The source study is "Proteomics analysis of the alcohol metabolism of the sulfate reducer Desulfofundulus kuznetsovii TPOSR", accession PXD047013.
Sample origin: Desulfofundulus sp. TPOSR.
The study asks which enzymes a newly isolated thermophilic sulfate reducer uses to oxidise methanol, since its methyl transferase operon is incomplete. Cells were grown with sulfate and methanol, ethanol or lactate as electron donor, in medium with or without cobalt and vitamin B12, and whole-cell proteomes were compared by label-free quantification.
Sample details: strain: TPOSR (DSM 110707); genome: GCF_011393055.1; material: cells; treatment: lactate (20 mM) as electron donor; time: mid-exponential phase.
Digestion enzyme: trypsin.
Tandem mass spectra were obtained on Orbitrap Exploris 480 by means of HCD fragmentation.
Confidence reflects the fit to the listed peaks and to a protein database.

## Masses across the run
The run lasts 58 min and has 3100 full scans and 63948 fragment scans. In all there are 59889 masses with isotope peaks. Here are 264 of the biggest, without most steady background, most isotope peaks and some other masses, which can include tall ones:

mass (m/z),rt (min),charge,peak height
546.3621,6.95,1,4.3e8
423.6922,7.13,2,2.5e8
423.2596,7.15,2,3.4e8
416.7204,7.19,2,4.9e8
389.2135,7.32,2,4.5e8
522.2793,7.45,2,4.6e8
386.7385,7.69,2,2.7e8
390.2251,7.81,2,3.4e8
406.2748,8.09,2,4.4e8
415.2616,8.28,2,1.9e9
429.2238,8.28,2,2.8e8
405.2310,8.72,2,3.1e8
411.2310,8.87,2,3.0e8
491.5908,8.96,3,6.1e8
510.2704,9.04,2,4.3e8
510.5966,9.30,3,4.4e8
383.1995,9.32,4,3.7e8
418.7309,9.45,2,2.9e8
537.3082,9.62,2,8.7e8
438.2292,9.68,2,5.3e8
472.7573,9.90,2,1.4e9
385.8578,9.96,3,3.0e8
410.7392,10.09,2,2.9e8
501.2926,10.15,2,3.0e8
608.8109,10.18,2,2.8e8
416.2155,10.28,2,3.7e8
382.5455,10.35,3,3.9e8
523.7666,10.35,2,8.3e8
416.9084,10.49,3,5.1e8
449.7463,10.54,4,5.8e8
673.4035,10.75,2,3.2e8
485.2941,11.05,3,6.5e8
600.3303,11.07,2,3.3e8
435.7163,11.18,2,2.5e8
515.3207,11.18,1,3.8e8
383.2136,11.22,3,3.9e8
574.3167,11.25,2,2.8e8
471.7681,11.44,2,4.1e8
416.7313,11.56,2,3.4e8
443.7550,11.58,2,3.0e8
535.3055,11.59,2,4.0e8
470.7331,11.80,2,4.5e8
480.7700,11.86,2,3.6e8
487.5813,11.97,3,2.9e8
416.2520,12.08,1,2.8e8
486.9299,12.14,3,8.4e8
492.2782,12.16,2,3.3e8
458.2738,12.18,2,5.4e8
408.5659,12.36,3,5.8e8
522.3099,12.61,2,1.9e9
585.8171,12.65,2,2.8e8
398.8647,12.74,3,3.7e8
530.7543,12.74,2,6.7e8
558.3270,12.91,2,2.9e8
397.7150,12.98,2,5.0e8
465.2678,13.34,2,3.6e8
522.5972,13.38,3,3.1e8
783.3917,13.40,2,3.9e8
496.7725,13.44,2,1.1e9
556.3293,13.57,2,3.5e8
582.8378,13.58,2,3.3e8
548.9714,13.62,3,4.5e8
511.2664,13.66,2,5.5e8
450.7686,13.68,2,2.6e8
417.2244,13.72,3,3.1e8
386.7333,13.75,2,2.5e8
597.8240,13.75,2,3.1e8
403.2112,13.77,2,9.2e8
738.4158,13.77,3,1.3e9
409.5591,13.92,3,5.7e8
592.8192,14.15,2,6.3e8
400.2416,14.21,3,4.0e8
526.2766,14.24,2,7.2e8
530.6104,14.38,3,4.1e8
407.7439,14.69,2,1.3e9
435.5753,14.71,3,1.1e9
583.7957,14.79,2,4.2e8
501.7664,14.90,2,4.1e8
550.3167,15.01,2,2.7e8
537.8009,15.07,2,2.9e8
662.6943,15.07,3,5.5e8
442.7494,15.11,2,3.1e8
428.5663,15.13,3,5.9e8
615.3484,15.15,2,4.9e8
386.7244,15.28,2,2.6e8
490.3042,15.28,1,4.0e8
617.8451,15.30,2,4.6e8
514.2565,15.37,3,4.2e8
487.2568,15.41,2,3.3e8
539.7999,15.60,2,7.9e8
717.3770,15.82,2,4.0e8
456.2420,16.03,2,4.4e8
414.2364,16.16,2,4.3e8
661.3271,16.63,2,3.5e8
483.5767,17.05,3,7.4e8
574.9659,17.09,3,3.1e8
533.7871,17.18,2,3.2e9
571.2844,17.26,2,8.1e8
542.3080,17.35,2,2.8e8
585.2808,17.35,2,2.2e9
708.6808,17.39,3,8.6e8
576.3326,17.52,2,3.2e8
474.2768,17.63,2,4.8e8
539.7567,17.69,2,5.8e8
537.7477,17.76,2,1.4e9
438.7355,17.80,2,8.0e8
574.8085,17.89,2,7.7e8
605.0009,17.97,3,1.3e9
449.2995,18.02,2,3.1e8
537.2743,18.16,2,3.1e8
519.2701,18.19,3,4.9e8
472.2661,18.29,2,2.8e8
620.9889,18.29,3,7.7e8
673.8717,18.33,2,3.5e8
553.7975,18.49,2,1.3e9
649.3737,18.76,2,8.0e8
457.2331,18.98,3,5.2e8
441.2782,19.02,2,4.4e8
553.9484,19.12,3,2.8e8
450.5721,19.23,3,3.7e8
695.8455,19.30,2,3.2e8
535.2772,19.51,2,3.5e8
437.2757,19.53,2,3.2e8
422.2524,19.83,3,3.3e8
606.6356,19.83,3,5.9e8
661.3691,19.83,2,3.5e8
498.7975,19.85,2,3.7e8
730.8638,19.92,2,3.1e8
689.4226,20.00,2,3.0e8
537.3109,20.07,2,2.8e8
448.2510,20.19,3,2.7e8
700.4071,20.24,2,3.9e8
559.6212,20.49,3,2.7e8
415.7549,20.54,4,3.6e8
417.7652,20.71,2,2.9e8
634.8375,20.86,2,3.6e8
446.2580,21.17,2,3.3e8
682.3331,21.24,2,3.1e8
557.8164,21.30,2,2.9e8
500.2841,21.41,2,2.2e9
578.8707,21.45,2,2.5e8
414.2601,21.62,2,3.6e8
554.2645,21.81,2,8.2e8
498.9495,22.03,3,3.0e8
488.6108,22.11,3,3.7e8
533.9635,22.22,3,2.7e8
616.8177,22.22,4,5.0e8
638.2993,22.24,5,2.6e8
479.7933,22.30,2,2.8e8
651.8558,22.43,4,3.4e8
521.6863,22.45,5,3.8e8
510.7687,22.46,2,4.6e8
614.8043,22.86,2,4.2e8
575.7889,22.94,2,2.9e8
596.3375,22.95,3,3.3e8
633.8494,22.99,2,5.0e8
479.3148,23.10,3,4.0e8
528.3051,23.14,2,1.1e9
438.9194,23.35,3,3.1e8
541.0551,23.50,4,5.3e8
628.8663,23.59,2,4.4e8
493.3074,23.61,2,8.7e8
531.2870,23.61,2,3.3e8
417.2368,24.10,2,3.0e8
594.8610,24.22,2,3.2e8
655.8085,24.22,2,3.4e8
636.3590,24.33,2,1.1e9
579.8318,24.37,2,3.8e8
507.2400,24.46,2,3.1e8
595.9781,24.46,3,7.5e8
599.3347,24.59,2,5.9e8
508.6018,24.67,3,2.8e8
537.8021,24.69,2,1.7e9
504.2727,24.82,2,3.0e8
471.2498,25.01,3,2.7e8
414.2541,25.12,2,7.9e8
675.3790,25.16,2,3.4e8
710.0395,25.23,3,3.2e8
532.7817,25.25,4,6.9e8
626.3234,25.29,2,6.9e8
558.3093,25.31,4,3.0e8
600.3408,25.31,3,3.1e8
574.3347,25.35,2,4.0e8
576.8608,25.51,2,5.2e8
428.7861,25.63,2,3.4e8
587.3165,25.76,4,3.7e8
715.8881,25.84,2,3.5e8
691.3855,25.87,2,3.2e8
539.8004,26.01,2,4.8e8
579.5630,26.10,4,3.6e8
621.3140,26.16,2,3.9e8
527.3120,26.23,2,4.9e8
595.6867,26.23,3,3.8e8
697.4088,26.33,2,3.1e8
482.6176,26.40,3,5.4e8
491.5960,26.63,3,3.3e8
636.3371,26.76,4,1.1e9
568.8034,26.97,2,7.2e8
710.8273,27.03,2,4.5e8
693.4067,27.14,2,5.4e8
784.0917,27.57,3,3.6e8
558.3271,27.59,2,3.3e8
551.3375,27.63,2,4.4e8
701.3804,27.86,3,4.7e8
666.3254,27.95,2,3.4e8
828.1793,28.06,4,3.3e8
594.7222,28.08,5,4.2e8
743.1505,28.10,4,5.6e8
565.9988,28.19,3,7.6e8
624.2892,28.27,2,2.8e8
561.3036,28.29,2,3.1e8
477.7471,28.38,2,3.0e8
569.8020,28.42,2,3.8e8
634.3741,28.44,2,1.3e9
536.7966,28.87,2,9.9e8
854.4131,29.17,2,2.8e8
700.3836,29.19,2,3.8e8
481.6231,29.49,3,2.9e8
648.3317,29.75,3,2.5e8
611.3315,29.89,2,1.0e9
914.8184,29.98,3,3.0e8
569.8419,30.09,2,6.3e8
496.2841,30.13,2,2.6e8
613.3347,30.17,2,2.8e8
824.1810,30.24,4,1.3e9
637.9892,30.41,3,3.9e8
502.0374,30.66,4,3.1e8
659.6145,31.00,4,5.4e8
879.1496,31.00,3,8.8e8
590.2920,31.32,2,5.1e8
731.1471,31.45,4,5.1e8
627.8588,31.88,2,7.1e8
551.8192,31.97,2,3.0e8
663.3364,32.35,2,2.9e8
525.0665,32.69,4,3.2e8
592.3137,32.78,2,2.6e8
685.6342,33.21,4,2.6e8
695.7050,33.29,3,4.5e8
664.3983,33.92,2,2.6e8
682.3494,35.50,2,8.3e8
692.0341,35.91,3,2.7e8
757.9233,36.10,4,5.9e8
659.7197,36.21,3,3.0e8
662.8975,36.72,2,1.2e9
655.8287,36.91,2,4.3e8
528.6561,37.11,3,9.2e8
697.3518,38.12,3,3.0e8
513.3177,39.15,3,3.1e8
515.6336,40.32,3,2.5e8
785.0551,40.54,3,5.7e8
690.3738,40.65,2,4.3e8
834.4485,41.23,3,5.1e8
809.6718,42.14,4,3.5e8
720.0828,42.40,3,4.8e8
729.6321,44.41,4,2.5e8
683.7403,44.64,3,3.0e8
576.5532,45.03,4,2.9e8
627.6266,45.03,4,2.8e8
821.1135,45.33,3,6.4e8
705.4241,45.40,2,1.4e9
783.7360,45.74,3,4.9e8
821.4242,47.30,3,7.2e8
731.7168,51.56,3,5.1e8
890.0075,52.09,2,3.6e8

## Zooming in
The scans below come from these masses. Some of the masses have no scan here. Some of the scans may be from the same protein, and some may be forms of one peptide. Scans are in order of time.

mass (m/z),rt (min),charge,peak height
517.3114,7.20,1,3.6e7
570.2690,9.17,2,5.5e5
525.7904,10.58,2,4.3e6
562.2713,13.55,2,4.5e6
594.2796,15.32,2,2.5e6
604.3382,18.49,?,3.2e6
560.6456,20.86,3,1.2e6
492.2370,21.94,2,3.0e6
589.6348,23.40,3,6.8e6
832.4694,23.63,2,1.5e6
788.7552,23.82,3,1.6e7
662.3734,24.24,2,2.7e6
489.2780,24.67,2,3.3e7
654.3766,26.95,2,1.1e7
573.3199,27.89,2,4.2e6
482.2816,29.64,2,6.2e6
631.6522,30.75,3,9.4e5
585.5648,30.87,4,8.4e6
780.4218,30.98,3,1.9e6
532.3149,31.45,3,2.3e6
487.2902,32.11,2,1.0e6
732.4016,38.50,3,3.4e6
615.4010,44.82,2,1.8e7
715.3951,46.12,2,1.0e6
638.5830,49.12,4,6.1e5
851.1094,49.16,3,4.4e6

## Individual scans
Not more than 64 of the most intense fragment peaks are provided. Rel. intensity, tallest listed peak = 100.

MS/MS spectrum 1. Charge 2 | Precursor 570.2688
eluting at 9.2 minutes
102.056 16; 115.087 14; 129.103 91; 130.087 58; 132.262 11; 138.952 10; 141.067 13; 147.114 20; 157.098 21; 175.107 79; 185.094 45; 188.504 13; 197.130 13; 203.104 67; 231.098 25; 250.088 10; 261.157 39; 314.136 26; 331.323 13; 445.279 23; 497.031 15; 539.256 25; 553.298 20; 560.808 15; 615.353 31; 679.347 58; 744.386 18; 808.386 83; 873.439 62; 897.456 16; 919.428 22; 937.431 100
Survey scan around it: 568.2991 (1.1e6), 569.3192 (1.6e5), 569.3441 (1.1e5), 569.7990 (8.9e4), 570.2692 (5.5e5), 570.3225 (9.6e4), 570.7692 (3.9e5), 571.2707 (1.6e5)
Marked peaks: [(147.114, "y1 +K"), (261.157, "y2 +N"), (445.279, "y4 +AL"), (679.347, "y6 +SM(+15.99)"), (808.386, "y7 +E"), (937.431, "y8 +E"), (203.104, "b2 +TT"), (129.103, "y1-H2O"), (130.087, "y1-NH3"), (744.386, "y7-CH4SO"), (873.439, "y8-CH4SO"), (919.428, "y8-H2O"), (185.094, "b2-H2O"), (314.136, "b3-H2O"), (175.107, "a2"), (231.098, "internal TE"), (102.056, "imm E")]
Likeliest peptide: TTEESM(+15.99)ALNK
Posterior probability: 0.99

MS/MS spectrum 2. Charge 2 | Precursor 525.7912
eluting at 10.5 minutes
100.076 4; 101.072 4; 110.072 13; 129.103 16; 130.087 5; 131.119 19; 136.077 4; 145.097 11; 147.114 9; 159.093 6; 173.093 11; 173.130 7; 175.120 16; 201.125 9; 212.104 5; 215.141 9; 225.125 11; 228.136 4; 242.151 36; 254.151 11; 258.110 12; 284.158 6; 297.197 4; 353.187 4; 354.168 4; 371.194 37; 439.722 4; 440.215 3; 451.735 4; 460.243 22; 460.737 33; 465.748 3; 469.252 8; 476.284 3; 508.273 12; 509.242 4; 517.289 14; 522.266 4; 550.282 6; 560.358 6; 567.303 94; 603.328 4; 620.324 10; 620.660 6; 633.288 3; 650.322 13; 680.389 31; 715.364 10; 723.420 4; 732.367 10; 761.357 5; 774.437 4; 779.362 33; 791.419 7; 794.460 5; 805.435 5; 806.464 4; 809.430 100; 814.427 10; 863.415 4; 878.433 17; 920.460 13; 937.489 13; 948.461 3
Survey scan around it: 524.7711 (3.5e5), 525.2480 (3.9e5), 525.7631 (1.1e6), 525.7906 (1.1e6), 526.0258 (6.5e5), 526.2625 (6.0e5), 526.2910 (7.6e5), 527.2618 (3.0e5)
Marked peaks: [(175.120, "y1 +R"), (567.303, "y5"), (284.158, "y5++"), (680.389, "y6 +L"), (809.430, "y7 +E"), (937.489, "y8 +Q"), (469.252, "y8++"), (242.151, "b2 +IQ"), (371.194, "b3 +E"), (550.282, "y5-NH3"), (791.419, "y7-H2O"), (920.460, "y8-NH3"), (460.243, "y8-H2O++"), (460.737, "y8-NH3++"), (225.125, "b2-NH3"), (353.187, "b3-H2O"), (354.168, "b3-NH3"), (258.110, "internal QE"), (101.072, "imm Q"), (110.072, "imm H")]
Likeliest peptide: IQELPSHAR
Posterior probability: 0.99

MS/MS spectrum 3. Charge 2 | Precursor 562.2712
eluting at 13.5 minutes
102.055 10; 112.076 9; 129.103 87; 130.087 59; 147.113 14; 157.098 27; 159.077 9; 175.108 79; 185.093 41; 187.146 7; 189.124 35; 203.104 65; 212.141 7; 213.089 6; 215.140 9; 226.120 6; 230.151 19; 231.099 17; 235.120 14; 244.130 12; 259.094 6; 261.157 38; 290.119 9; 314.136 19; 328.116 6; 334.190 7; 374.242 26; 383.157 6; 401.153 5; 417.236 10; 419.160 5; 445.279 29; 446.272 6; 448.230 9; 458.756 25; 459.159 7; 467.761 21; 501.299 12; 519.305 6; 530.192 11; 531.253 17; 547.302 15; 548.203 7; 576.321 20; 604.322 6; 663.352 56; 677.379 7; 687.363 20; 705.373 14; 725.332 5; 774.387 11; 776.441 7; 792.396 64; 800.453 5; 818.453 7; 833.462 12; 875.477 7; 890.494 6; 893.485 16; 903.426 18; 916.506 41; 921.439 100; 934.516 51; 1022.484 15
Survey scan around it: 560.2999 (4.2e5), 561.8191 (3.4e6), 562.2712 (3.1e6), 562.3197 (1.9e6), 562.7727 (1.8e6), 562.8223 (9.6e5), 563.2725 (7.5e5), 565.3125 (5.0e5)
Against scan 1, this peptide measures about 16.00 Da lighter. The peaks in common include that scan's b2, y1, y2 and y4. Shifted by that mass: that scan's y6 to 663.352, y7 to 792.396, y8 to 921.439.
Marked peaks: [(147.113, "y1 +K"), (261.157, "y2 +N"), (374.242, "y3 +L"), (445.279, "y4 +A"), (576.321, "y5 +M"), (663.352, "y6 +S"), (792.396, "y7 +E"), (921.439, "y8 +E"), (1022.484, "y9 +T"), (203.104, "b2 +TT"), (129.103, "y1-H2O"), (130.087, "y1-NH3"), (244.130, "y2-NH3"), (774.387, "y7-H2O"), (903.426, "y8-H2O"), (185.093, "b2-H2O"), (314.136, "b3-H2O"), (175.108, "a2"), (213.089, "internal TE-H2O"), (231.099, "internal TE"), (259.094, "internal EE"), (290.119, "internal SMA"), (419.160, "internal ESMA"), (102.055, "imm E")]
Likeliest peptide: TTEESMALNK
Posterior probability: 0.99

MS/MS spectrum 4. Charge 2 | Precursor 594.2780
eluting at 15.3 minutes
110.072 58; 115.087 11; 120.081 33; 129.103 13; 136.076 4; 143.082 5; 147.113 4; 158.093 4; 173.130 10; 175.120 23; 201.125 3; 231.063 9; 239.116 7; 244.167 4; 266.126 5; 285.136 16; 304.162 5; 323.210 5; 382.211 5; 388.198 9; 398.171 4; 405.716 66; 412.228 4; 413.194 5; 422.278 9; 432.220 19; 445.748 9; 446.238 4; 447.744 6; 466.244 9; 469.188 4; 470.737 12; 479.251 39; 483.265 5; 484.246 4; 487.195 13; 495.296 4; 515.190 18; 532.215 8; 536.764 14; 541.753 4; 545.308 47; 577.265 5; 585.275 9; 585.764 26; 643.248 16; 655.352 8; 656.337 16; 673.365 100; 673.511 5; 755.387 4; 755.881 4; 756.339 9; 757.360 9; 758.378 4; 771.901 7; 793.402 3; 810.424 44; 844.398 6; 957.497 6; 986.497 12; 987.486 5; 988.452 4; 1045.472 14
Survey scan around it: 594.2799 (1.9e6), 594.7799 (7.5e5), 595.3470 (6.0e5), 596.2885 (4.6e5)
Marked peaks: [(175.120, "y1 +R"), (304.162, "y2 +E"), (432.220, "y3 +Q"), (545.308, "y4 +L"), (673.365, "y5 +Q"), (810.424, "y6 +H"), (405.716, "y6++"), (957.497, "y7 +F"), (479.251, "y7++"), (536.764, "y8++ +D"), (231.063, "b2 +DD"), (515.190, "b4 +FH"), (643.248, "b5 +Q"), (756.339, "b6 +L"), (158.093, "y1-NH3"), (655.352, "y5-H2O"), (656.337, "y5-NH3"), (793.402, "y6-NH3"), (470.737, "y7-NH3++"), (487.195, "a4"), (585.275, "parent-H2O++"), (585.764, "parent-NH3++"), (266.126, "internal HQ"), (285.136, "internal FH"), (413.194, "internal FHQ"), (110.072, "imm H"), (120.081, "imm F")]
Likeliest peptide: DDFHQLQER
Posterior probability: 0.99

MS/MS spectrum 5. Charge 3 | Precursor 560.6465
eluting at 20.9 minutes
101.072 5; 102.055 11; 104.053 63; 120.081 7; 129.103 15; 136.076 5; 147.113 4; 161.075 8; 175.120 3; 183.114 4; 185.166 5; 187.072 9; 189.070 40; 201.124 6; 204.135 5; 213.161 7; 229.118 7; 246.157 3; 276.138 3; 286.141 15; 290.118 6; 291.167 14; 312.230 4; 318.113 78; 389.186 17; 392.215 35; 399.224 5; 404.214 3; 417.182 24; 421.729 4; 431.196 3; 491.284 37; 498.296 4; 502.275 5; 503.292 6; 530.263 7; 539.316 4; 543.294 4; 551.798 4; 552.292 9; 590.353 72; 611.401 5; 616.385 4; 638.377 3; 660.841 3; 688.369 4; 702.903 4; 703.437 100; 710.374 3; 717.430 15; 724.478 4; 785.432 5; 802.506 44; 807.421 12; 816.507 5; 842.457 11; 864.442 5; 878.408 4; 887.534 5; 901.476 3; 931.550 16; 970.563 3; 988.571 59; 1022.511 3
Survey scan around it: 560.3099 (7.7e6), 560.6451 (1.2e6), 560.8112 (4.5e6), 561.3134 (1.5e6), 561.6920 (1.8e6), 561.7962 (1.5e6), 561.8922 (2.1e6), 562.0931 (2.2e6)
Marked peaks: [(175.120, "y1 +R"), (246.157, "y2 +A"), (503.292, "y4 +KE"), (616.385, "y5 +I"), (717.430, "y6 +T"), (816.507, "y7 +V"), (887.534, "y8 +A"), (638.377, "y11++ +LFQ"), (702.903, "y12++ +E"), (276.138, "b2 +M(+15.99)K"), (864.442, "b7"), (539.316, "parent-CH4SO+++"), (101.072, "imm Q"), (102.055, "imm E"), (104.053, "imm M"), (120.081, "imm F")]
Likeliest peptide: M(+15.99)KELFQAVTIKEAR
Posterior probability: 0.90
Probably co-isolated: MGEVIVVTSGK, 2+, precursor 560.31. Ions: y1 147.113, b2 189.070, y2 204.135, y3 291.167, b3 318.113, y4 392.215, b4 417.182, y5 491.284, b5 530.263, y6 590.353, y7 703.437, y8 802.506, y9 931.550, y10 988.571

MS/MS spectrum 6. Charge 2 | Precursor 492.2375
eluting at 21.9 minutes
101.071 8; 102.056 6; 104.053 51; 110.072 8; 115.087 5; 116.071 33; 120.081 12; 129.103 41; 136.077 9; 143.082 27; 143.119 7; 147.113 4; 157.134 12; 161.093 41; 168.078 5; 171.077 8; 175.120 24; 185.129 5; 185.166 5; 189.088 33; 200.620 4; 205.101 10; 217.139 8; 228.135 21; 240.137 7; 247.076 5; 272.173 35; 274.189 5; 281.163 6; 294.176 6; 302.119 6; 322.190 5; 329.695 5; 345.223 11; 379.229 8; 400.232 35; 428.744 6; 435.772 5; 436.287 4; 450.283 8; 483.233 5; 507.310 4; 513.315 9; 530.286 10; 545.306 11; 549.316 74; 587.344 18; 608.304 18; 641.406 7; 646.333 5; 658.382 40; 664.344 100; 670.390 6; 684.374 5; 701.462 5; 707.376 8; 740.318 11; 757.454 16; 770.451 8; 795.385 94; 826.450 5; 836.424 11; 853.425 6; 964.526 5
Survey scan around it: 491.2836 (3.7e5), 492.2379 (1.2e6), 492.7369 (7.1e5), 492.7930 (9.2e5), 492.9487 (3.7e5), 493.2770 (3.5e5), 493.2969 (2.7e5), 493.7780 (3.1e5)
Marked peaks: [(175.120, "y1 +R"), (274.189, "y2 +V"), (345.223, "y3 +A"), (549.316, "y5 +GF"), (664.344, "y6 +D"), (795.385, "y7 +M"), (189.088, "b2 +ST"), (646.333, "y6-H2O"), (171.077, "b2-H2O"), (302.119, "b3-H2O"), (161.093, "a2"), (483.233, "parent-H2O++"), (247.076, "internal MD"), (104.053, "imm M"), (120.081, "imm F")]
Likeliest peptide: STMDGFAVR
Posterior probability: 0.99

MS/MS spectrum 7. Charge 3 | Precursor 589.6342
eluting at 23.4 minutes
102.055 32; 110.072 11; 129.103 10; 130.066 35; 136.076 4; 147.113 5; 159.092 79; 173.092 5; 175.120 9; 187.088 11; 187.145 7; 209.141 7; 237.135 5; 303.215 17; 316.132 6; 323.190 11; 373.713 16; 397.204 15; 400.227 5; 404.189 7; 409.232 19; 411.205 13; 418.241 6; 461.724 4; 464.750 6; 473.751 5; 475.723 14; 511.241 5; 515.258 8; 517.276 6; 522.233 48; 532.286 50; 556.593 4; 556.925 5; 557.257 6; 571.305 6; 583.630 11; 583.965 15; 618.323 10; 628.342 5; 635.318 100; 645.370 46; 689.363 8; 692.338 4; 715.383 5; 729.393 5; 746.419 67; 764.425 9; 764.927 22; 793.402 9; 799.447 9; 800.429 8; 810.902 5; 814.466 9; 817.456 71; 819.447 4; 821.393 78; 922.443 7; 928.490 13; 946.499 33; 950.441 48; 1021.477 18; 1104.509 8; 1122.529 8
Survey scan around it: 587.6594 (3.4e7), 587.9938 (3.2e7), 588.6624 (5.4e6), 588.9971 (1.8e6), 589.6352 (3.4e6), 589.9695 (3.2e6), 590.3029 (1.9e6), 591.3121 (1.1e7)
Marked peaks: [(147.113, "y1 +K"), (303.215, "y2 +R"), (418.241, "y3 +D"), (532.286, "y4 +N"), (645.370, "y5 +L"), (323.190, "y5++"), (746.419, "y6 +T"), (373.713, "y6++"), (817.456, "y7 +A"), (409.232, "y7++"), (946.499, "y8 +E"), (473.751, "y8++"), (522.233, "b4"), (635.318, "b5 +I"), (821.393, "b6 +W"), (411.205, "b6++"), (950.441, "b7 +E"), (475.723, "b7++"), (1021.477, "b8 +A"), (511.241, "b8++"), (1122.529, "b9 +T"), (810.902, "b13++"), (129.103, "y1-H2O"), (515.258, "y4-NH3"), (628.342, "y5-NH3"), (729.393, "y6-NH3"), (799.447, "y7-H2O"), (800.429, "y7-NH3"), (928.490, "y8-H2O"), (464.750, "y8-H2O++"), (1104.509, "b9-H2O"), (793.402, "a6"), (922.443, "a7"), (583.630, "parent-H2O+++"), (583.965, "parent-NH3+++"), (173.092, "internal AT"), (316.132, "internal WE"), (102.055, "imm E"), (136.076, "imm Y"), (159.092, "imm W")]
Likeliest peptide: YRSDIWEATLNDRK
Posterior probability: 0.99

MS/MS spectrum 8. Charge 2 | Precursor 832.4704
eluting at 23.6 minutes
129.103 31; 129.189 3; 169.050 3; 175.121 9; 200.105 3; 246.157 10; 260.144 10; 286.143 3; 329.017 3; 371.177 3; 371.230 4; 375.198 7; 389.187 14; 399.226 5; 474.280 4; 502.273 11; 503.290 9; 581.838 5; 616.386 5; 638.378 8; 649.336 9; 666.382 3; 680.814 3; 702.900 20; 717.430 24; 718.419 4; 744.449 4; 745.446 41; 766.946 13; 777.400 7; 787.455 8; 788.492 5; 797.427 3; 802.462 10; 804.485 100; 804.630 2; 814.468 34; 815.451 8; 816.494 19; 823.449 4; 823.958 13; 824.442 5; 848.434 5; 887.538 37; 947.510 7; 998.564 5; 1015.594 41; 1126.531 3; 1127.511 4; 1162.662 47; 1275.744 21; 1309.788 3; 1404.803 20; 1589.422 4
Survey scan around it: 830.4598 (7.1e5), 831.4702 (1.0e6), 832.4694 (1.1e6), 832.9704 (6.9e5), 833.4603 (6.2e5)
Relative to scan 5, this peptide measures about 15.99 Da lighter. Shared peaks include that scan's y2, y4, y5, y6, y7, y8, y11++ and y12++. Moved by the same mass: that scan's b2 to 260.144, b7 to 848.434.
Marked peaks: [(175.121, "y1 +R"), (246.157, "y2 +A"), (375.198, "y3 +E"), (503.290, "y4 +K"), (616.386, "y5 +I"), (717.430, "y6 +T"), (816.494, "y7 +V"), (887.538, "y8 +A"), (1015.594, "y9 +Q"), (1162.662, "y10 +F"), (581.838, "y10++"), (1275.744, "y11 +L"), (638.378, "y11++"), (1404.803, "y12 +E"), (702.900, "y12++"), (766.946, "y13++ +K"), (260.144, "b2 +MK"), (389.187, "b3 +E"), (502.273, "b4 +L"), (649.336, "b5 +F"), (777.400, "b6 +Q"), (848.434, "b7 +A"), (947.510, "b8 +V"), (998.564, "y9-NH3"), (371.177, "b3-H2O"), (474.280, "a4"), (823.449, "parent-H2O++"), (823.958, "parent-NH3++"), (200.105, "internal QA"), (371.230, "internal KEL")]
Likeliest peptide: MKELFQAVTIKEAR
Posterior probability: 0.99

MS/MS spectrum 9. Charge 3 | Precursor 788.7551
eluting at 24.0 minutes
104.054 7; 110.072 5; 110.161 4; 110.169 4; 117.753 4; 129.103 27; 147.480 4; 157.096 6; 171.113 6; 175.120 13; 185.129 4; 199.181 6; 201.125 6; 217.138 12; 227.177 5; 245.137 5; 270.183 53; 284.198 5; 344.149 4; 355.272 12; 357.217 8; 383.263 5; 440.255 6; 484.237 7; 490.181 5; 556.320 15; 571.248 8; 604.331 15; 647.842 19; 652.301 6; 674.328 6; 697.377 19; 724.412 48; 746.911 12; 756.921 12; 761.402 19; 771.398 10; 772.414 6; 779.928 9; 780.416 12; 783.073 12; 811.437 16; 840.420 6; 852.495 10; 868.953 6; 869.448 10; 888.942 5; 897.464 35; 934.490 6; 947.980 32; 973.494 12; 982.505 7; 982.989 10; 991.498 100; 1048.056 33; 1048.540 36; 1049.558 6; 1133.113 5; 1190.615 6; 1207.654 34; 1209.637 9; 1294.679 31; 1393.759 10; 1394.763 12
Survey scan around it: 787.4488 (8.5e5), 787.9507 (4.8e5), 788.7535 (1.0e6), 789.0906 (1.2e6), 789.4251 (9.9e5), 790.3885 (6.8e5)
Marked peaks: [(175.120, "y1 +R"), (556.320, "y5"), (724.412, "y7 +PA"), (852.495, "y8 +K"), (1207.654, "y11 +PEE"), (604.331, "y11++"), (1294.679, "y12 +S"), (647.842, "y12++"), (1393.759, "y13 +V"), (697.377, "y13++"), (746.911, "y14++ +V"), (811.437, "y15++ +E"), (868.953, "y16++ +D"), (897.464, "y17++ +G"), (947.980, "y18++ +T"), (991.498, "y19++ +S"), (1048.056, "y20++ +I"), (157.096, "b2 +VG"), (270.183, "b3 +I"), (383.263, "b4 +I"), (869.448, "b17++"), (1190.615, "y11-NH3"), (888.942, "y17-NH3++"), (982.505, "y19-H2O++"), (982.989, "y19-NH3++"), (973.494, "b20-NH3++"), (129.103, "a2"), (355.272, "a4"), (783.073, "parent-NH3+++"), (171.113, "internal GI"), (199.181, "internal II-CO"), (201.125, "internal IS"), (227.177, "internal II"), (284.198, "internal GII"), (344.149, "internal DEV"), (1394.763, "y13 isotope")]
Likeliest peptide: VGIISTGDEVVSPEEKPAPGQVR
Posterior probability: 0.99

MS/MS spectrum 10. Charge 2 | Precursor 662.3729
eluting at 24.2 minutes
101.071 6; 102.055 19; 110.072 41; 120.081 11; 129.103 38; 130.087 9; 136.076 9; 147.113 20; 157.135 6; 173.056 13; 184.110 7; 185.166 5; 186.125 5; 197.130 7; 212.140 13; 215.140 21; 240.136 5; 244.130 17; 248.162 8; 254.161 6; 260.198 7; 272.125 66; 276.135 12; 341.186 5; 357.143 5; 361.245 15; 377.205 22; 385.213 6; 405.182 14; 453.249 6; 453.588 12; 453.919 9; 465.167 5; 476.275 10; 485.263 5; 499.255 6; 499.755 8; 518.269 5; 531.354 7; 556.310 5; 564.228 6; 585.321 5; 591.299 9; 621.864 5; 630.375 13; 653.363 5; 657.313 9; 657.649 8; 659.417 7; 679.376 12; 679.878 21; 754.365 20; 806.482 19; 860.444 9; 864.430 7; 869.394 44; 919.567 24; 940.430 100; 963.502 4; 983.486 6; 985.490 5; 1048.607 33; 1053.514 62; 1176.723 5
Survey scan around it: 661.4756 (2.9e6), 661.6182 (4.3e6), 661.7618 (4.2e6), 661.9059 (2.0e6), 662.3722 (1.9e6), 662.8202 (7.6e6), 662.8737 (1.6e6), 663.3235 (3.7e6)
Compared with scan 5, the neutral mass is about 356.19 Da lighter. Recurring here: scan 5's b2 and b7. Moved by the same mass: that scan's y5 to 260.198 (y2 here), y6 to 361.245 (y3 here), y8 to 531.354 (y5 here).
Marked peaks: [(147.113, "y1 +K"), (260.198, "y2 +I"), (361.245, "y3 +T"), (531.354, "y5 +AV"), (659.417, "y6 +Q"), (806.482, "y7 +F"), (919.567, "y8 +L"), (1048.607, "y9 +E"), (276.135, "b2 +M(+15.99)K"), (405.182, "b3 +E"), (518.269, "b4 +L"), (864.430, "b7 +FQA"), (963.502, "b8 +V"), (129.103, "y1-H2O"), (130.087, "y1-NH3"), (212.140, "b2-CH4SO"), (341.186, "b3-CH4SO"), (630.375, "parent-CH4SO++"), (653.363, "parent-H2O++"), (101.071, "imm Q"), (102.055, "imm E"), (120.081, "imm F")]
Likeliest peptide: M(+15.99)KELFQAVTIK
Posterior probability: 0.99
Probably co-isolated: DGVIADYDVTEK, 2+, precursor 662.82. Ions: b2 173.056, b3 272.125, y3 377.205, b4 385.213, y4 476.275, y5 591.299, y6 754.365, y7 869.394, y8 940.430, y9 1053.514

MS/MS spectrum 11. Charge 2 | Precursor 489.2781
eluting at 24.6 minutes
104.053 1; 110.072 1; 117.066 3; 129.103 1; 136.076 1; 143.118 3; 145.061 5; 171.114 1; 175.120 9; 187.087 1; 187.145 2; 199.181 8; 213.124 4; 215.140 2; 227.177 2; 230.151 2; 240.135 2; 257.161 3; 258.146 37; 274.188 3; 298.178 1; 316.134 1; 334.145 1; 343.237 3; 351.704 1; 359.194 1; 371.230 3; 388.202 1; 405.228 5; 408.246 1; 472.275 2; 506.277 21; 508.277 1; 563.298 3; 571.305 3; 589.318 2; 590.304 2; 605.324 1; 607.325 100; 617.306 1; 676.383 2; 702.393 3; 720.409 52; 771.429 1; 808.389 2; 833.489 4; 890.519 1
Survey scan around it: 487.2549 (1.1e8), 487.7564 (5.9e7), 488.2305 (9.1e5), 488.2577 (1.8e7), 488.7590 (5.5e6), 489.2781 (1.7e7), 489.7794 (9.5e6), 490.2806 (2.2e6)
Marked peaks: [(175.120, "y1 +R"), (274.188, "y2 +V"), (405.228, "y3 +M"), (506.277, "y4 +T"), (607.325, "y5 +T"), (720.409, "y6 +I"), (833.489, "y7 +L"), (890.519, "y8 +G"), (145.061, "b2 +SG"), (258.146, "b3 +L"), (371.230, "b4 +I"), (472.275, "b5 +T"), (257.161, "y2-NH3"), (388.202, "y3-NH3"), (589.318, "y5-H2O"), (590.304, "y5-NH3"), (702.393, "y6-H2O"), (351.704, "y6-H2O++"), (408.246, "y7-H2O++"), (240.135, "b3-H2O"), (117.066, "a2"), (230.151, "a3"), (343.237, "a4"), (143.118, "internal GL-CO"), (171.114, "internal GL"), (187.145, "internal IT-CO"), (199.181, "internal LI-CO"), (215.140, "internal IT"), (227.177, "internal LI"), (316.134, "internal TTM-H2O"), (334.145, "internal TTM"), (104.053, "imm M")]
Likeliest peptide: SGLITTMVR
Posterior probability: 0.99

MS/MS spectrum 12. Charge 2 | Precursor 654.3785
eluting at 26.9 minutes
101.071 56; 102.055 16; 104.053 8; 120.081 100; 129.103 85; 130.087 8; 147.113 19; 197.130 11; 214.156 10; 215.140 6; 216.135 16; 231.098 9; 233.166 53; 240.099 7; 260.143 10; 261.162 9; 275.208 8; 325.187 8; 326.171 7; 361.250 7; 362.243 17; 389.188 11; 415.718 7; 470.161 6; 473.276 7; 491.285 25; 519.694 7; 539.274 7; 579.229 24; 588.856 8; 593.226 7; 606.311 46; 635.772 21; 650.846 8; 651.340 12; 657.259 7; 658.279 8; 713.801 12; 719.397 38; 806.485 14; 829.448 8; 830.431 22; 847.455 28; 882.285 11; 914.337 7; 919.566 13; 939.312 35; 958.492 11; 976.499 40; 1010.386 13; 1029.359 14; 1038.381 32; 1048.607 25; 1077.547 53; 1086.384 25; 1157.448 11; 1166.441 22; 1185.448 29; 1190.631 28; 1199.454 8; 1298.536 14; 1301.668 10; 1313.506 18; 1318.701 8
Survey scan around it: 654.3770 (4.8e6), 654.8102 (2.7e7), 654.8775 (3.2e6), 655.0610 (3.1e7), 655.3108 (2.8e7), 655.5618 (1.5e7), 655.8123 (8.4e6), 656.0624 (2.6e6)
Compared with scan 10, the neutral mass is about 15.99 Da lighter. Recurring here: that scan's y1, y3, y7, y8 and y9. Moved by the same mass: scan 10's b2 to 260.143, b3 to 389.188.
Marked peaks: [(147.113, "y1 +K"), (361.250, "y3 +TI"), (806.485, "y7"), (919.566, "y8 +L"), (1048.607, "y9 +E"), (588.856, "y10++ +K"), (260.143, "b2 +MK"), (389.188, "b3 +E"), (129.103, "y1-H2O"), (130.087, "y1-NH3"), (830.431, "b7-H2O"), (415.718, "b7-H2O++"), (101.071, "imm Q"), (102.055, "imm E"), (104.053, "imm M"), (120.081, "imm F")]
Likeliest peptide: MKELFQAVTIK
Posterior probability: 0.99

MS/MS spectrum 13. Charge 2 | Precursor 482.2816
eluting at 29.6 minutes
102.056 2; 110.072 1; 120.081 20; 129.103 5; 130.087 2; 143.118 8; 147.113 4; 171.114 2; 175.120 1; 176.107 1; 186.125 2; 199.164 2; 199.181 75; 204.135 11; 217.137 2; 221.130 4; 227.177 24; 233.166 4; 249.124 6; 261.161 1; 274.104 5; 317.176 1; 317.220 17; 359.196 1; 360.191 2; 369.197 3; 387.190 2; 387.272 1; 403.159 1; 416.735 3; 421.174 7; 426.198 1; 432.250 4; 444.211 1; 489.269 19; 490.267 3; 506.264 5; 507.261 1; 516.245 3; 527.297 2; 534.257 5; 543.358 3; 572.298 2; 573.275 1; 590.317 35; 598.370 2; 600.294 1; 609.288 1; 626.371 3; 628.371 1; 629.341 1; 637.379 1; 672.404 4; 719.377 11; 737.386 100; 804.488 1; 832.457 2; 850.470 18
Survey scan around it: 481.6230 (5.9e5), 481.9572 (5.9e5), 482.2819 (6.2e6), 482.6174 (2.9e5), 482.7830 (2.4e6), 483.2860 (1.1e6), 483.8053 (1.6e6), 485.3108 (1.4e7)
Marked peaks: [(147.113, "y1 +K"), (204.135, "y2 +G"), (317.220, "y3 +L"), (432.250, "y4 +D"), (489.269, "y5 +G"), (590.317, "y6 +T"), (737.386, "y7 +F"), (369.197, "y7++"), (850.470, "y8 +L"), (227.177, "b2 +LL"), (129.103, "y1-H2O"), (130.087, "y1-NH3"), (186.125, "y2-H2O"), (719.377, "y7-H2O"), (360.191, "y7-H2O++"), (832.457, "y8-H2O"), (416.735, "y8-H2O++"), (199.181, "a2"), (143.118, "internal LG-CO"), (171.114, "internal LG"), (221.130, "internal FT-CO"), (233.166, "internal LF-CO"), (249.124, "internal FT"), (261.161, "internal LF"), (274.104, "internal TGD"), (387.190, "internal TGDL"), (421.174, "internal FTGD"), (120.081, "imm F")]
Likeliest peptide: LLFTGDLGK
Posterior probability: 0.99

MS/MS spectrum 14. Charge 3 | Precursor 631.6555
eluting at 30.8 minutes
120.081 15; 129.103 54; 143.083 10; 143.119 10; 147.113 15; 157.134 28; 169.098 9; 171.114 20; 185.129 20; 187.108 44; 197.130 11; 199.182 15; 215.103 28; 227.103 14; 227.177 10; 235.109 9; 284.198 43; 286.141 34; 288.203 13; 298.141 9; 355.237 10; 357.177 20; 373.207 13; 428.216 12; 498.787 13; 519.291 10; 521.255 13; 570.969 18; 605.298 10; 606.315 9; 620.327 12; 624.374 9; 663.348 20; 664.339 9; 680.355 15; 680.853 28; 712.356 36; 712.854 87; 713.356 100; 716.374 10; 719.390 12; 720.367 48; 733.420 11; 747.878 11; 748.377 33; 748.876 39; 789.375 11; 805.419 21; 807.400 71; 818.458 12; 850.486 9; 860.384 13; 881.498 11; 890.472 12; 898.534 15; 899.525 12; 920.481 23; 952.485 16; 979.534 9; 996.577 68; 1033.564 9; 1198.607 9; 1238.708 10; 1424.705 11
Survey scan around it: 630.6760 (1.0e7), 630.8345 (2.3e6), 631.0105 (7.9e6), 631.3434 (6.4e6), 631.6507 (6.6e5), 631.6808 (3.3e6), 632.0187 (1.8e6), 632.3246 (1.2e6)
Marked peaks: [(519.291, "y5"), (606.315, "y6 +S"), (663.348, "y7 +G"), (720.367, "y8 +G"), (807.400, "y9 +S"), (920.481, "y10 +L"), (1033.564, "y11 +L"), (185.129, "b2 +AL"), (860.384, "b8"), (680.853, "y14-H2O++"), (157.134, "a2")]
Likeliest peptide: ALSENDMVLLSGGSSVGTR
Posterior probability: 0.90

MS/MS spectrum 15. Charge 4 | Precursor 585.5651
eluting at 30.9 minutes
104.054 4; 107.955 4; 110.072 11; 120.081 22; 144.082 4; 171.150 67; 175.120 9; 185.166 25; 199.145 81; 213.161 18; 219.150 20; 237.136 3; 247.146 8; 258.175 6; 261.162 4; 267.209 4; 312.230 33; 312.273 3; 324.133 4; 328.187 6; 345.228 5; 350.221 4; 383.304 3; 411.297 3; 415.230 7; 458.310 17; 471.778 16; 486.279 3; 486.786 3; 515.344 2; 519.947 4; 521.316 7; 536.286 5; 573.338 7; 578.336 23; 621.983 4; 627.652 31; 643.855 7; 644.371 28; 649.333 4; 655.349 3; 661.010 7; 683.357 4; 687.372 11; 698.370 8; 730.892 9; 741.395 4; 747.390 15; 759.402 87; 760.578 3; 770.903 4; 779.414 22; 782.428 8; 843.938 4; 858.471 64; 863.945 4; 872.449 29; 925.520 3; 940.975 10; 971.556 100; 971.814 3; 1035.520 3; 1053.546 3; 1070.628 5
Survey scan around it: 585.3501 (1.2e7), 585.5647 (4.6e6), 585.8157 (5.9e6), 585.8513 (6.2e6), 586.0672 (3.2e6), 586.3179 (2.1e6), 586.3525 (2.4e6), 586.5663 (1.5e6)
Marked peaks: [(175.120, "y1 +R"), (515.344, "y4 +IAR"), (258.175, "y4++"), (471.778, "y8++"), (521.316, "y9++ +V"), (578.336, "y10++ +N"), (643.855, "y11++ +M"), (687.372, "y12++ +S"), (730.892, "y13++ +S"), (779.414, "y14++ +P"), (519.947, "y14+++"), (843.938, "y15++ +E"), (872.449, "y16++ +G"), (940.975, "y17++ +H"), (627.652, "y17+++"), (698.370, "y19+++ +LV"), (747.390, "y20+++ +F"), (247.146, "b2 +VF"), (782.428, "b7"), (1053.546, "b10 +PSS"), (741.395, "y6-NH3"), (925.520, "y8-NH3"), (770.903, "y14-NH3++"), (1035.520, "b10-H2O"), (219.150, "a2"), (324.133, "internal HGE"), (350.221, "internal LVH"), (104.054, "imm M"), (110.072, "imm H"), (120.081, "imm F")]
Likeliest peptide: VFLVHGEPSSMNVLAQDIARR
Posterior probability: 0.99
Probably co-isolated: VVLVDADIGLR, 2+, precursor 585.35. Ions: b2 199.145, b3 312.230, y3 345.228, b4 411.297, y4 458.310, y5 573.338, y6 644.371, y7 759.402, y8 858.471, y9 971.556, y10 1070.628

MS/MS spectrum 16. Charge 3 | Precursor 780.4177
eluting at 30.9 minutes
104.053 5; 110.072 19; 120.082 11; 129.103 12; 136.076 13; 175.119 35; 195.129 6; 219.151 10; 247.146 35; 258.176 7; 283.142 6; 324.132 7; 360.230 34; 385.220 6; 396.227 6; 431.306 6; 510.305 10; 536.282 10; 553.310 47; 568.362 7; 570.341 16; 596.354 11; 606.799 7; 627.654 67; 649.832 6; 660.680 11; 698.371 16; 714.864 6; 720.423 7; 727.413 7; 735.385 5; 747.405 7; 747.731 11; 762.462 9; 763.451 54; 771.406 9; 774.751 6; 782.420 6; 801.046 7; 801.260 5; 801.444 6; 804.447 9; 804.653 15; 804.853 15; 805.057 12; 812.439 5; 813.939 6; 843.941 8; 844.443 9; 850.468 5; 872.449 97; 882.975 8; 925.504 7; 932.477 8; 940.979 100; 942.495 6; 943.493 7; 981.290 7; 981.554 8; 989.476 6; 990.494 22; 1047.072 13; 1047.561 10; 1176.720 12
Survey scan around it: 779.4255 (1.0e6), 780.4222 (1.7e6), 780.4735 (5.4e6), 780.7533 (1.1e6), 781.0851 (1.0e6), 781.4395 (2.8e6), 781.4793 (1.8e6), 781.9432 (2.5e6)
The same neutral mass as scan 15, at another charge and at about the same time. Recurring here: that scan's b2, b7, y1, y4++, y15++, y16++, y17++ and y19+++.
Marked peaks: [(175.119, "y1 +R"), (258.176, "y4++ +IAR"), (843.941, "y15++"), (872.449, "y16++ +G"), (940.979, "y17++ +H"), (660.680, "y18+++ +V"), (1047.072, "y19++ +L"), (698.371, "y19+++"), (247.146, "b2 +VF"), (360.230, "b3 +L"), (596.354, "b5 +VH"), (782.420, "b7 +GE"), (812.439, "y7-NH3"), (932.477, "y17-NH3++"), (219.151, "a2"), (568.362, "a5"), (774.751, "parent-NH3+++"), (324.132, "internal HGE"), (104.053, "imm M"), (110.072, "imm H"), (120.082, "imm F"), (844.443, "y15++ isotope")]
Likeliest peptide: VFLVHGEPSSMNVLAQDIARR
Posterior probability: 0.90

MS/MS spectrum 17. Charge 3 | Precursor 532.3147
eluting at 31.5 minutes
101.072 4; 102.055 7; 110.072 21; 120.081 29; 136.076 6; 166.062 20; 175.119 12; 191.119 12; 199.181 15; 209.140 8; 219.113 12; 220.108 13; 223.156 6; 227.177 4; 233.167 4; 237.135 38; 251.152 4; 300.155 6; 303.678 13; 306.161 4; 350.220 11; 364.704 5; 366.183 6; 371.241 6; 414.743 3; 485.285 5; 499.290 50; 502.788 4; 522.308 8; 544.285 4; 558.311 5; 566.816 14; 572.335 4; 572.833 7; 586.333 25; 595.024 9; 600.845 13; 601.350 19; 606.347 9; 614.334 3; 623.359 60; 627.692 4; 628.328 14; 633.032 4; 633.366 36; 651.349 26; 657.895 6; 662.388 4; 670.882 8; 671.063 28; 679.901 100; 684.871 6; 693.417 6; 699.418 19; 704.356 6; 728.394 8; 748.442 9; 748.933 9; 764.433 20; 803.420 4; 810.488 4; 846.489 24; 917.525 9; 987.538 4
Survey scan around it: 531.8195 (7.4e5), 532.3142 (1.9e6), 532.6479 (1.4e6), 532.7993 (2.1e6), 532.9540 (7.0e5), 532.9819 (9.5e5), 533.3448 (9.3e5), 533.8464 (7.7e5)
Marked peaks: [(175.119, "y1 +R"), (606.347, "y4 +FQR"), (303.678, "y4++"), (502.788, "y8++"), (566.816, "y9++ +Q"), (623.359, "y10++ +L"), (679.901, "y11++ +L"), (499.290, "y12+++ +H"), (237.135, "b2 +VH"), (350.220, "b3 +L"), (704.356, "y5-NH3"), (803.420, "y6-NH3"), (987.538, "y8-NH3"), (209.140, "a2"), (199.181, "internal LL-CO"), (223.156, "internal HL-CO"), (227.177, "internal LL"), (251.152, "internal HL"), (101.072, "imm Q"), (110.072, "imm H"), (120.081, "imm F")]
Likeliest peptide: VHLLQALVDFQRR
Posterior probability: 0.99
Probably co-isolated: FAFLTNPVR, 2+, precursor 532.80. Ions: b2 219.113, b3 366.183, y3 371.241, y4 485.285, y5 586.333, y6 699.418, y7 846.489, y8 917.525

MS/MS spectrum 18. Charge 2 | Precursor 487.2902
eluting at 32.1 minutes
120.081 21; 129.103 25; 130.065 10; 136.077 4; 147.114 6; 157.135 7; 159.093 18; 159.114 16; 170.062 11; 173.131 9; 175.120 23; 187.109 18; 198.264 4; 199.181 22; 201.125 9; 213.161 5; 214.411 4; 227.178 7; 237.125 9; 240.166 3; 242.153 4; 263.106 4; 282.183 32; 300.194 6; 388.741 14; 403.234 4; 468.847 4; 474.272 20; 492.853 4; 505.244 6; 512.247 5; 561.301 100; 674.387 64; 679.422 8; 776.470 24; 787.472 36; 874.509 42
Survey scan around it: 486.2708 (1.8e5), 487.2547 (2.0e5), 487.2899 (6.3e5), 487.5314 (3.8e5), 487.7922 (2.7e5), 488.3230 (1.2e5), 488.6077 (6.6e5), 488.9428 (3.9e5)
Marked peaks: [(175.120, "y1 +R"), (403.234, "y3 +LD"), (474.272, "y4 +A"), (561.301, "y5 +S"), (674.387, "y6 +L"), (787.472, "y7 +L"), (874.509, "y8 +S"), (187.109, "b2 +VS"), (300.194, "b3 +L"), (282.183, "b3-H2O"), (159.114, "a2"), (173.131, "internal SL-CO"), (199.181, "internal LL-CO"), (201.125, "internal SL"), (227.178, "internal LL")]
Likeliest peptide: VSLLSALDR
Posterior probability: 0.99

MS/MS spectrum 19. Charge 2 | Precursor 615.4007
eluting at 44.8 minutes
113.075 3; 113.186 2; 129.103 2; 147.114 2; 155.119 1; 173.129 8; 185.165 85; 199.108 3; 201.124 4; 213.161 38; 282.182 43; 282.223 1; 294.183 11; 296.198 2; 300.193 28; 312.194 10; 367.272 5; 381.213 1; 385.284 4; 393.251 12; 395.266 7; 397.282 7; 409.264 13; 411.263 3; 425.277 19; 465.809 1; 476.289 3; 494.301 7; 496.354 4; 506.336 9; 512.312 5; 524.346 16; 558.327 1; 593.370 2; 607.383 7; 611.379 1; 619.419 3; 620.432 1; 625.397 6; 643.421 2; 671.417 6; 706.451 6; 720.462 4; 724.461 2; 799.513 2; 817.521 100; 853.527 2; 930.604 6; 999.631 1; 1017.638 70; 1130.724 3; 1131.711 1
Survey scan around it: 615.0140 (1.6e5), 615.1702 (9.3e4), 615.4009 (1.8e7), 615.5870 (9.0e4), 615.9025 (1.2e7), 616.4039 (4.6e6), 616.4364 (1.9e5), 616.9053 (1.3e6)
Marked peaks: [(147.114, "y1 +K"), (294.183, "y2 +F"), (393.251, "y3 +V"), (506.336, "y4 +I"), (619.419, "y5 +L"), (720.462, "y6 +T"), (817.521, "y7 +P"), (409.264, "y7++"), (930.604, "y8 +I"), (465.809, "y8++"), (1017.638, "y9 +S"), (1130.724, "y10 +I"), (213.161, "b2 +VI"), (300.193, "b3 +S"), (611.379, "b6 +IPT"), (724.461, "b7 +L"), (129.103, "y1-H2O"), (799.513, "y7-H2O"), (999.631, "y9-H2O"), (282.182, "b3-H2O"), (395.266, "b4-H2O"), (593.370, "b6-H2O"), (706.451, "b7-H2O"), (185.165, "a2"), (173.129, "internal IS-CO"), (199.108, "internal PT"), (201.124, "internal IS"), (312.194, "internal IPT"), (411.263, "internal ISIP"), (425.277, "internal IPTL"), (524.346, "internal PTLIV"), (671.417, "internal PTLIVF")]
Likeliest peptide: VISIPTLIVFK
Posterior probability: 0.99

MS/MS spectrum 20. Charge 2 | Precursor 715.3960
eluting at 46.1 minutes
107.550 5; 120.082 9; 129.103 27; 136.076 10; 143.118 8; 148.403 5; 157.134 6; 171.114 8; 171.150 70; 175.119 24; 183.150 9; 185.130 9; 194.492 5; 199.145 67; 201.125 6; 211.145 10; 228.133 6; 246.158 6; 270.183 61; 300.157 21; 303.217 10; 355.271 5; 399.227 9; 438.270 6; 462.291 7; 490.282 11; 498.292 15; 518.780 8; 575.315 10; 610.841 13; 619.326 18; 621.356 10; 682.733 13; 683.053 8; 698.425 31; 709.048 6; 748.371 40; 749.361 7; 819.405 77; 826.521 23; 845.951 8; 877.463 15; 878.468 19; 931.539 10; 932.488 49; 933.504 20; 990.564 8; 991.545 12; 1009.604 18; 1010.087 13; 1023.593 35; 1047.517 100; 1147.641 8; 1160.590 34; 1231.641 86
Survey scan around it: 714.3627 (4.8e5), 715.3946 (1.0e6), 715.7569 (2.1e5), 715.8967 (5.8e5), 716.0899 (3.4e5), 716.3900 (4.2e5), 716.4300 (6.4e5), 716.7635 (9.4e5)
Marked peaks: [(175.119, "y1 +R"), (246.158, "y2 +A"), (490.282, "y4 +ML"), (619.326, "y5 +E"), (748.371, "y6 +E"), (819.405, "y7 +A"), (932.488, "y8 +I"), (1047.517, "y9 +D"), (1160.590, "y10 +L"), (1231.641, "y11 +A"), (199.145, "b2 +VV"), (270.183, "b3 +A"), (498.292, "b5 +LD"), (171.150, "a2"), (143.118, "internal VA-CO"), (157.134, "internal AL-CO"), (171.114, "internal VA"), (185.130, "internal AL"), (300.157, "internal ALD"), (399.227, "internal VALD")]
Likeliest peptide: VVALDIAEEMLAR
Posterior probability: 0.99

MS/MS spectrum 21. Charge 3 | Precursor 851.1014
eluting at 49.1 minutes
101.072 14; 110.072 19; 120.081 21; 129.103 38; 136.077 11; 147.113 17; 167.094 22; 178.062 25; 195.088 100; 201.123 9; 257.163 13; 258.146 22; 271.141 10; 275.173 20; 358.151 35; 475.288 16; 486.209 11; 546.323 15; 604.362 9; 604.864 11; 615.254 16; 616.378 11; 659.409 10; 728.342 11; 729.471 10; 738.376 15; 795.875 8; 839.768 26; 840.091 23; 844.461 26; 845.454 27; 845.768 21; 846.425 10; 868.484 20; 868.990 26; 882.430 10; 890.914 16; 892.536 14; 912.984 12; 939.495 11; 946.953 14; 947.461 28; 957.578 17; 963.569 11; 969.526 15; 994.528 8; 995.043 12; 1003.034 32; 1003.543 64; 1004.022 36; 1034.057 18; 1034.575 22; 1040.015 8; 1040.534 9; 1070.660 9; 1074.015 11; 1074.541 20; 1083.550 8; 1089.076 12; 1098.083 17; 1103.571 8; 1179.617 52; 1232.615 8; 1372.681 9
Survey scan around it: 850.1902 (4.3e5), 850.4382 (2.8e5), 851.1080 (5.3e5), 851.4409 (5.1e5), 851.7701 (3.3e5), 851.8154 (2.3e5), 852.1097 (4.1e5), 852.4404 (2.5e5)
Marked peaks: [(147.113, "y1 +K"), (275.173, "y2 +Q"), (475.288, "y4 +SI"), (546.323, "y5 +A"), (659.409, "y6 +L"), (957.578, "y9 +NAL"), (1070.660, "y10 +L"), (604.362, "y11++ +H"), (195.088, "b2 +GH"), (358.151, "b3 +Y"), (486.209, "b4 +Q"), (615.254, "b5 +E"), (728.342, "b6 +I"), (946.953, "b16++"), (129.103, "y1-H2O"), (257.163, "y2-H2O"), (258.146, "y2-NH3"), (1089.076, "y19-NH3++"), (1074.015, "b19-NH3++"), (167.094, "a2"), (101.072, "imm Q"), (110.072, "imm H"), (136.077, "imm Y"), (604.864, "y11++ isotope"), (947.461, "b16++ isotope")]
Likeliest peptide: GHYQEIMEQLDHLNALLASIQK
Posterior probability: 0.90

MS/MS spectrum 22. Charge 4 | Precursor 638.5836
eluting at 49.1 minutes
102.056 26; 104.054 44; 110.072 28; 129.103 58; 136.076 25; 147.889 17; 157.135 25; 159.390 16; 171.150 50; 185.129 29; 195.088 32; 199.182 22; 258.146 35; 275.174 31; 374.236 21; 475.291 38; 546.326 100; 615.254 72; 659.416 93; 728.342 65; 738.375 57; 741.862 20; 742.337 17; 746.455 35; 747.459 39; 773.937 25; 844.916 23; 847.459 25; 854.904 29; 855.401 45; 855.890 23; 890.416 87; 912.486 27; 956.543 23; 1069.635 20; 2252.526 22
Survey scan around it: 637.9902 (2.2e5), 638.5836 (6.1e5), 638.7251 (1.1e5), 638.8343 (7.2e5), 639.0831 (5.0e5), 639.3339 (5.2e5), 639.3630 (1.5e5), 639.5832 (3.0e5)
Same neutral mass as scan 21, at another charge and at about the same time. Shared peaks include that scan's b2, b5, b6, y2, y4, y5 and y6.
Marked peaks: [(275.174, "y2 +QK"), (475.291, "y4 +SI"), (546.326, "y5 +A"), (659.416, "y6 +L"), (912.486, "y16++"), (195.088, "b2 +GH"), (615.254, "b5 +YQE"), (728.342, "b6 +I"), (854.904, "b14++"), (890.416, "b15++ +A"), (129.103, "y1-H2O"), (258.146, "y2-NH3"), (773.937, "y14-NH3++"), (157.135, "internal AL-CO"), (185.129, "internal AL"), (102.056, "imm E"), (104.054, "imm M"), (110.072, "imm H"), (136.076, "imm Y"), (855.401, "b14++ isotope")]
Likeliest peptide: GHYQEIMEQLDHLNALLASIQK
Posterior probability: 0.90

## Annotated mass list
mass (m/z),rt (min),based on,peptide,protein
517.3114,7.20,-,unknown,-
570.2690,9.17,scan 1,TTEESM(+15.99)ALNK,Metallo-beta-lactamase family protein (A0A1M6CFG6)
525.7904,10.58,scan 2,IQELPSHAR,Isoprenyl transferase (A0A1M6B3B6)
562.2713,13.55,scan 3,TTEESMALNK,Metallo-beta-lactamase family protein (A0A1M6CFG6)
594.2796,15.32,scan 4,DDFHQLQER,Molybdopterin molybdenumtransferase (A0A1M6E9V3)
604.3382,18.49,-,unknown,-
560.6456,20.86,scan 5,M(+15.99)KELFQAVTIKEAR,Molybdopterin molybdenumtransferase (A0A1M6E9V3)
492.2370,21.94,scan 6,STMDGFAVR,Molybdopterin molybdenumtransferase (A0A1M6E9V3)
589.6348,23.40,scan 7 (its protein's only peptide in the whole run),YRSDIWEATLNDRK,Uncharacterized protein (A0A6N7IUC6) (rests on one peptide)
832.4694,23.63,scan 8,MKELFQAVTIKEAR,Molybdopterin molybdenumtransferase (A0A1M6E9V3)
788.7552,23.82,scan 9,VGIISTGDEVVSPEEKPAPGQVR,Molybdopterin molybdenumtransferase (A0A1M6E9V3)
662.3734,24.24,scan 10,M(+15.99)KELFQAVTIK,Molybdopterin molybdenumtransferase (A0A1M6E9V3)
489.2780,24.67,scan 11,SGLITTMVR,Molybdopterin molybdenumtransferase (A0A1M6E9V3)
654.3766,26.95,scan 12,MKELFQAVTIK,Molybdopterin molybdenumtransferase (A0A1M6E9V3)
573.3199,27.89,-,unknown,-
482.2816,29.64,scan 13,LLFTGDLGK,Metallo-beta-lactamase family protein (A0A1M6CFG6)
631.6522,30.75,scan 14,ALSENDMVLLSGGSSVGTR,Molybdopterin molybdenumtransferase (A0A1M6E9V3)
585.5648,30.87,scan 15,VFLVHGEPSSMNVLAQDIARR,Metallo-beta-lactamase family protein (A0A1M6CFG6)
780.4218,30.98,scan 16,VFLVHGEPSSMNVLAQDIARR,Metallo-beta-lactamase family protein (A0A1M6CFG6)
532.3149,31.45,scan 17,VHLLQALVDFQRR,Isoprenyl transferase (A0A1M6B3B6)
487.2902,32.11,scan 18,VSLLSALDR,Molybdopterin molybdenumtransferase (A0A1M6E9V3) (or a close relative)
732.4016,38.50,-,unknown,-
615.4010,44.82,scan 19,VISIPTLIVFK,Thioredoxin (A0A1M6IDZ2)
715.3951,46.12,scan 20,VVALDIAEEMLAR,Methyltransferase domain-containing protein (A0A1M6JSD8)
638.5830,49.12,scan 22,GHYQEIMEQLDHLNALLASIQK,Metallo-beta-lactamase family protein (A0A1M6CFG6)
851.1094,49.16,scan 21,GHYQEIMEQLDHLNALLASIQK,Metallo-beta-lactamase family protein (A0A1M6CFG6)

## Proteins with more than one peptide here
- Scans 1, 3, 13, 15, 16, 21 and 22: 4 peptides of Metallo-beta-lactamase family protein (SAMN02745219_00658, A0A1M6CFG6, Desulfofundulus thermosubterraneus). These scans cover residues 182-190, 320-329, 427-447 and 496-517 of its 520 residues.
- Scans 2 and 17: 2 peptides of Isoprenyl transferase (SAMN02745219_00293, A0A1M6B3B6, Desulfofundulus thermosubterraneus). These scans cover residues 129-137 and 243-255 of its 274 residues.
- Scans 4, 5, 6, 8, 9, 10, 11, 12, 14 and 18: 8 peptides of Molybdopterin molybdenumtransferase (SAMN02745219_01156, A0A1M6E9V3, Desulfofundulus thermosubterraneus). These scans cover residues 1-14, 30-38, 56-64, 186-208, 234-242, 246-264 and 377-385 of its 410 residues. 1 of the peptides could also come from a close relative.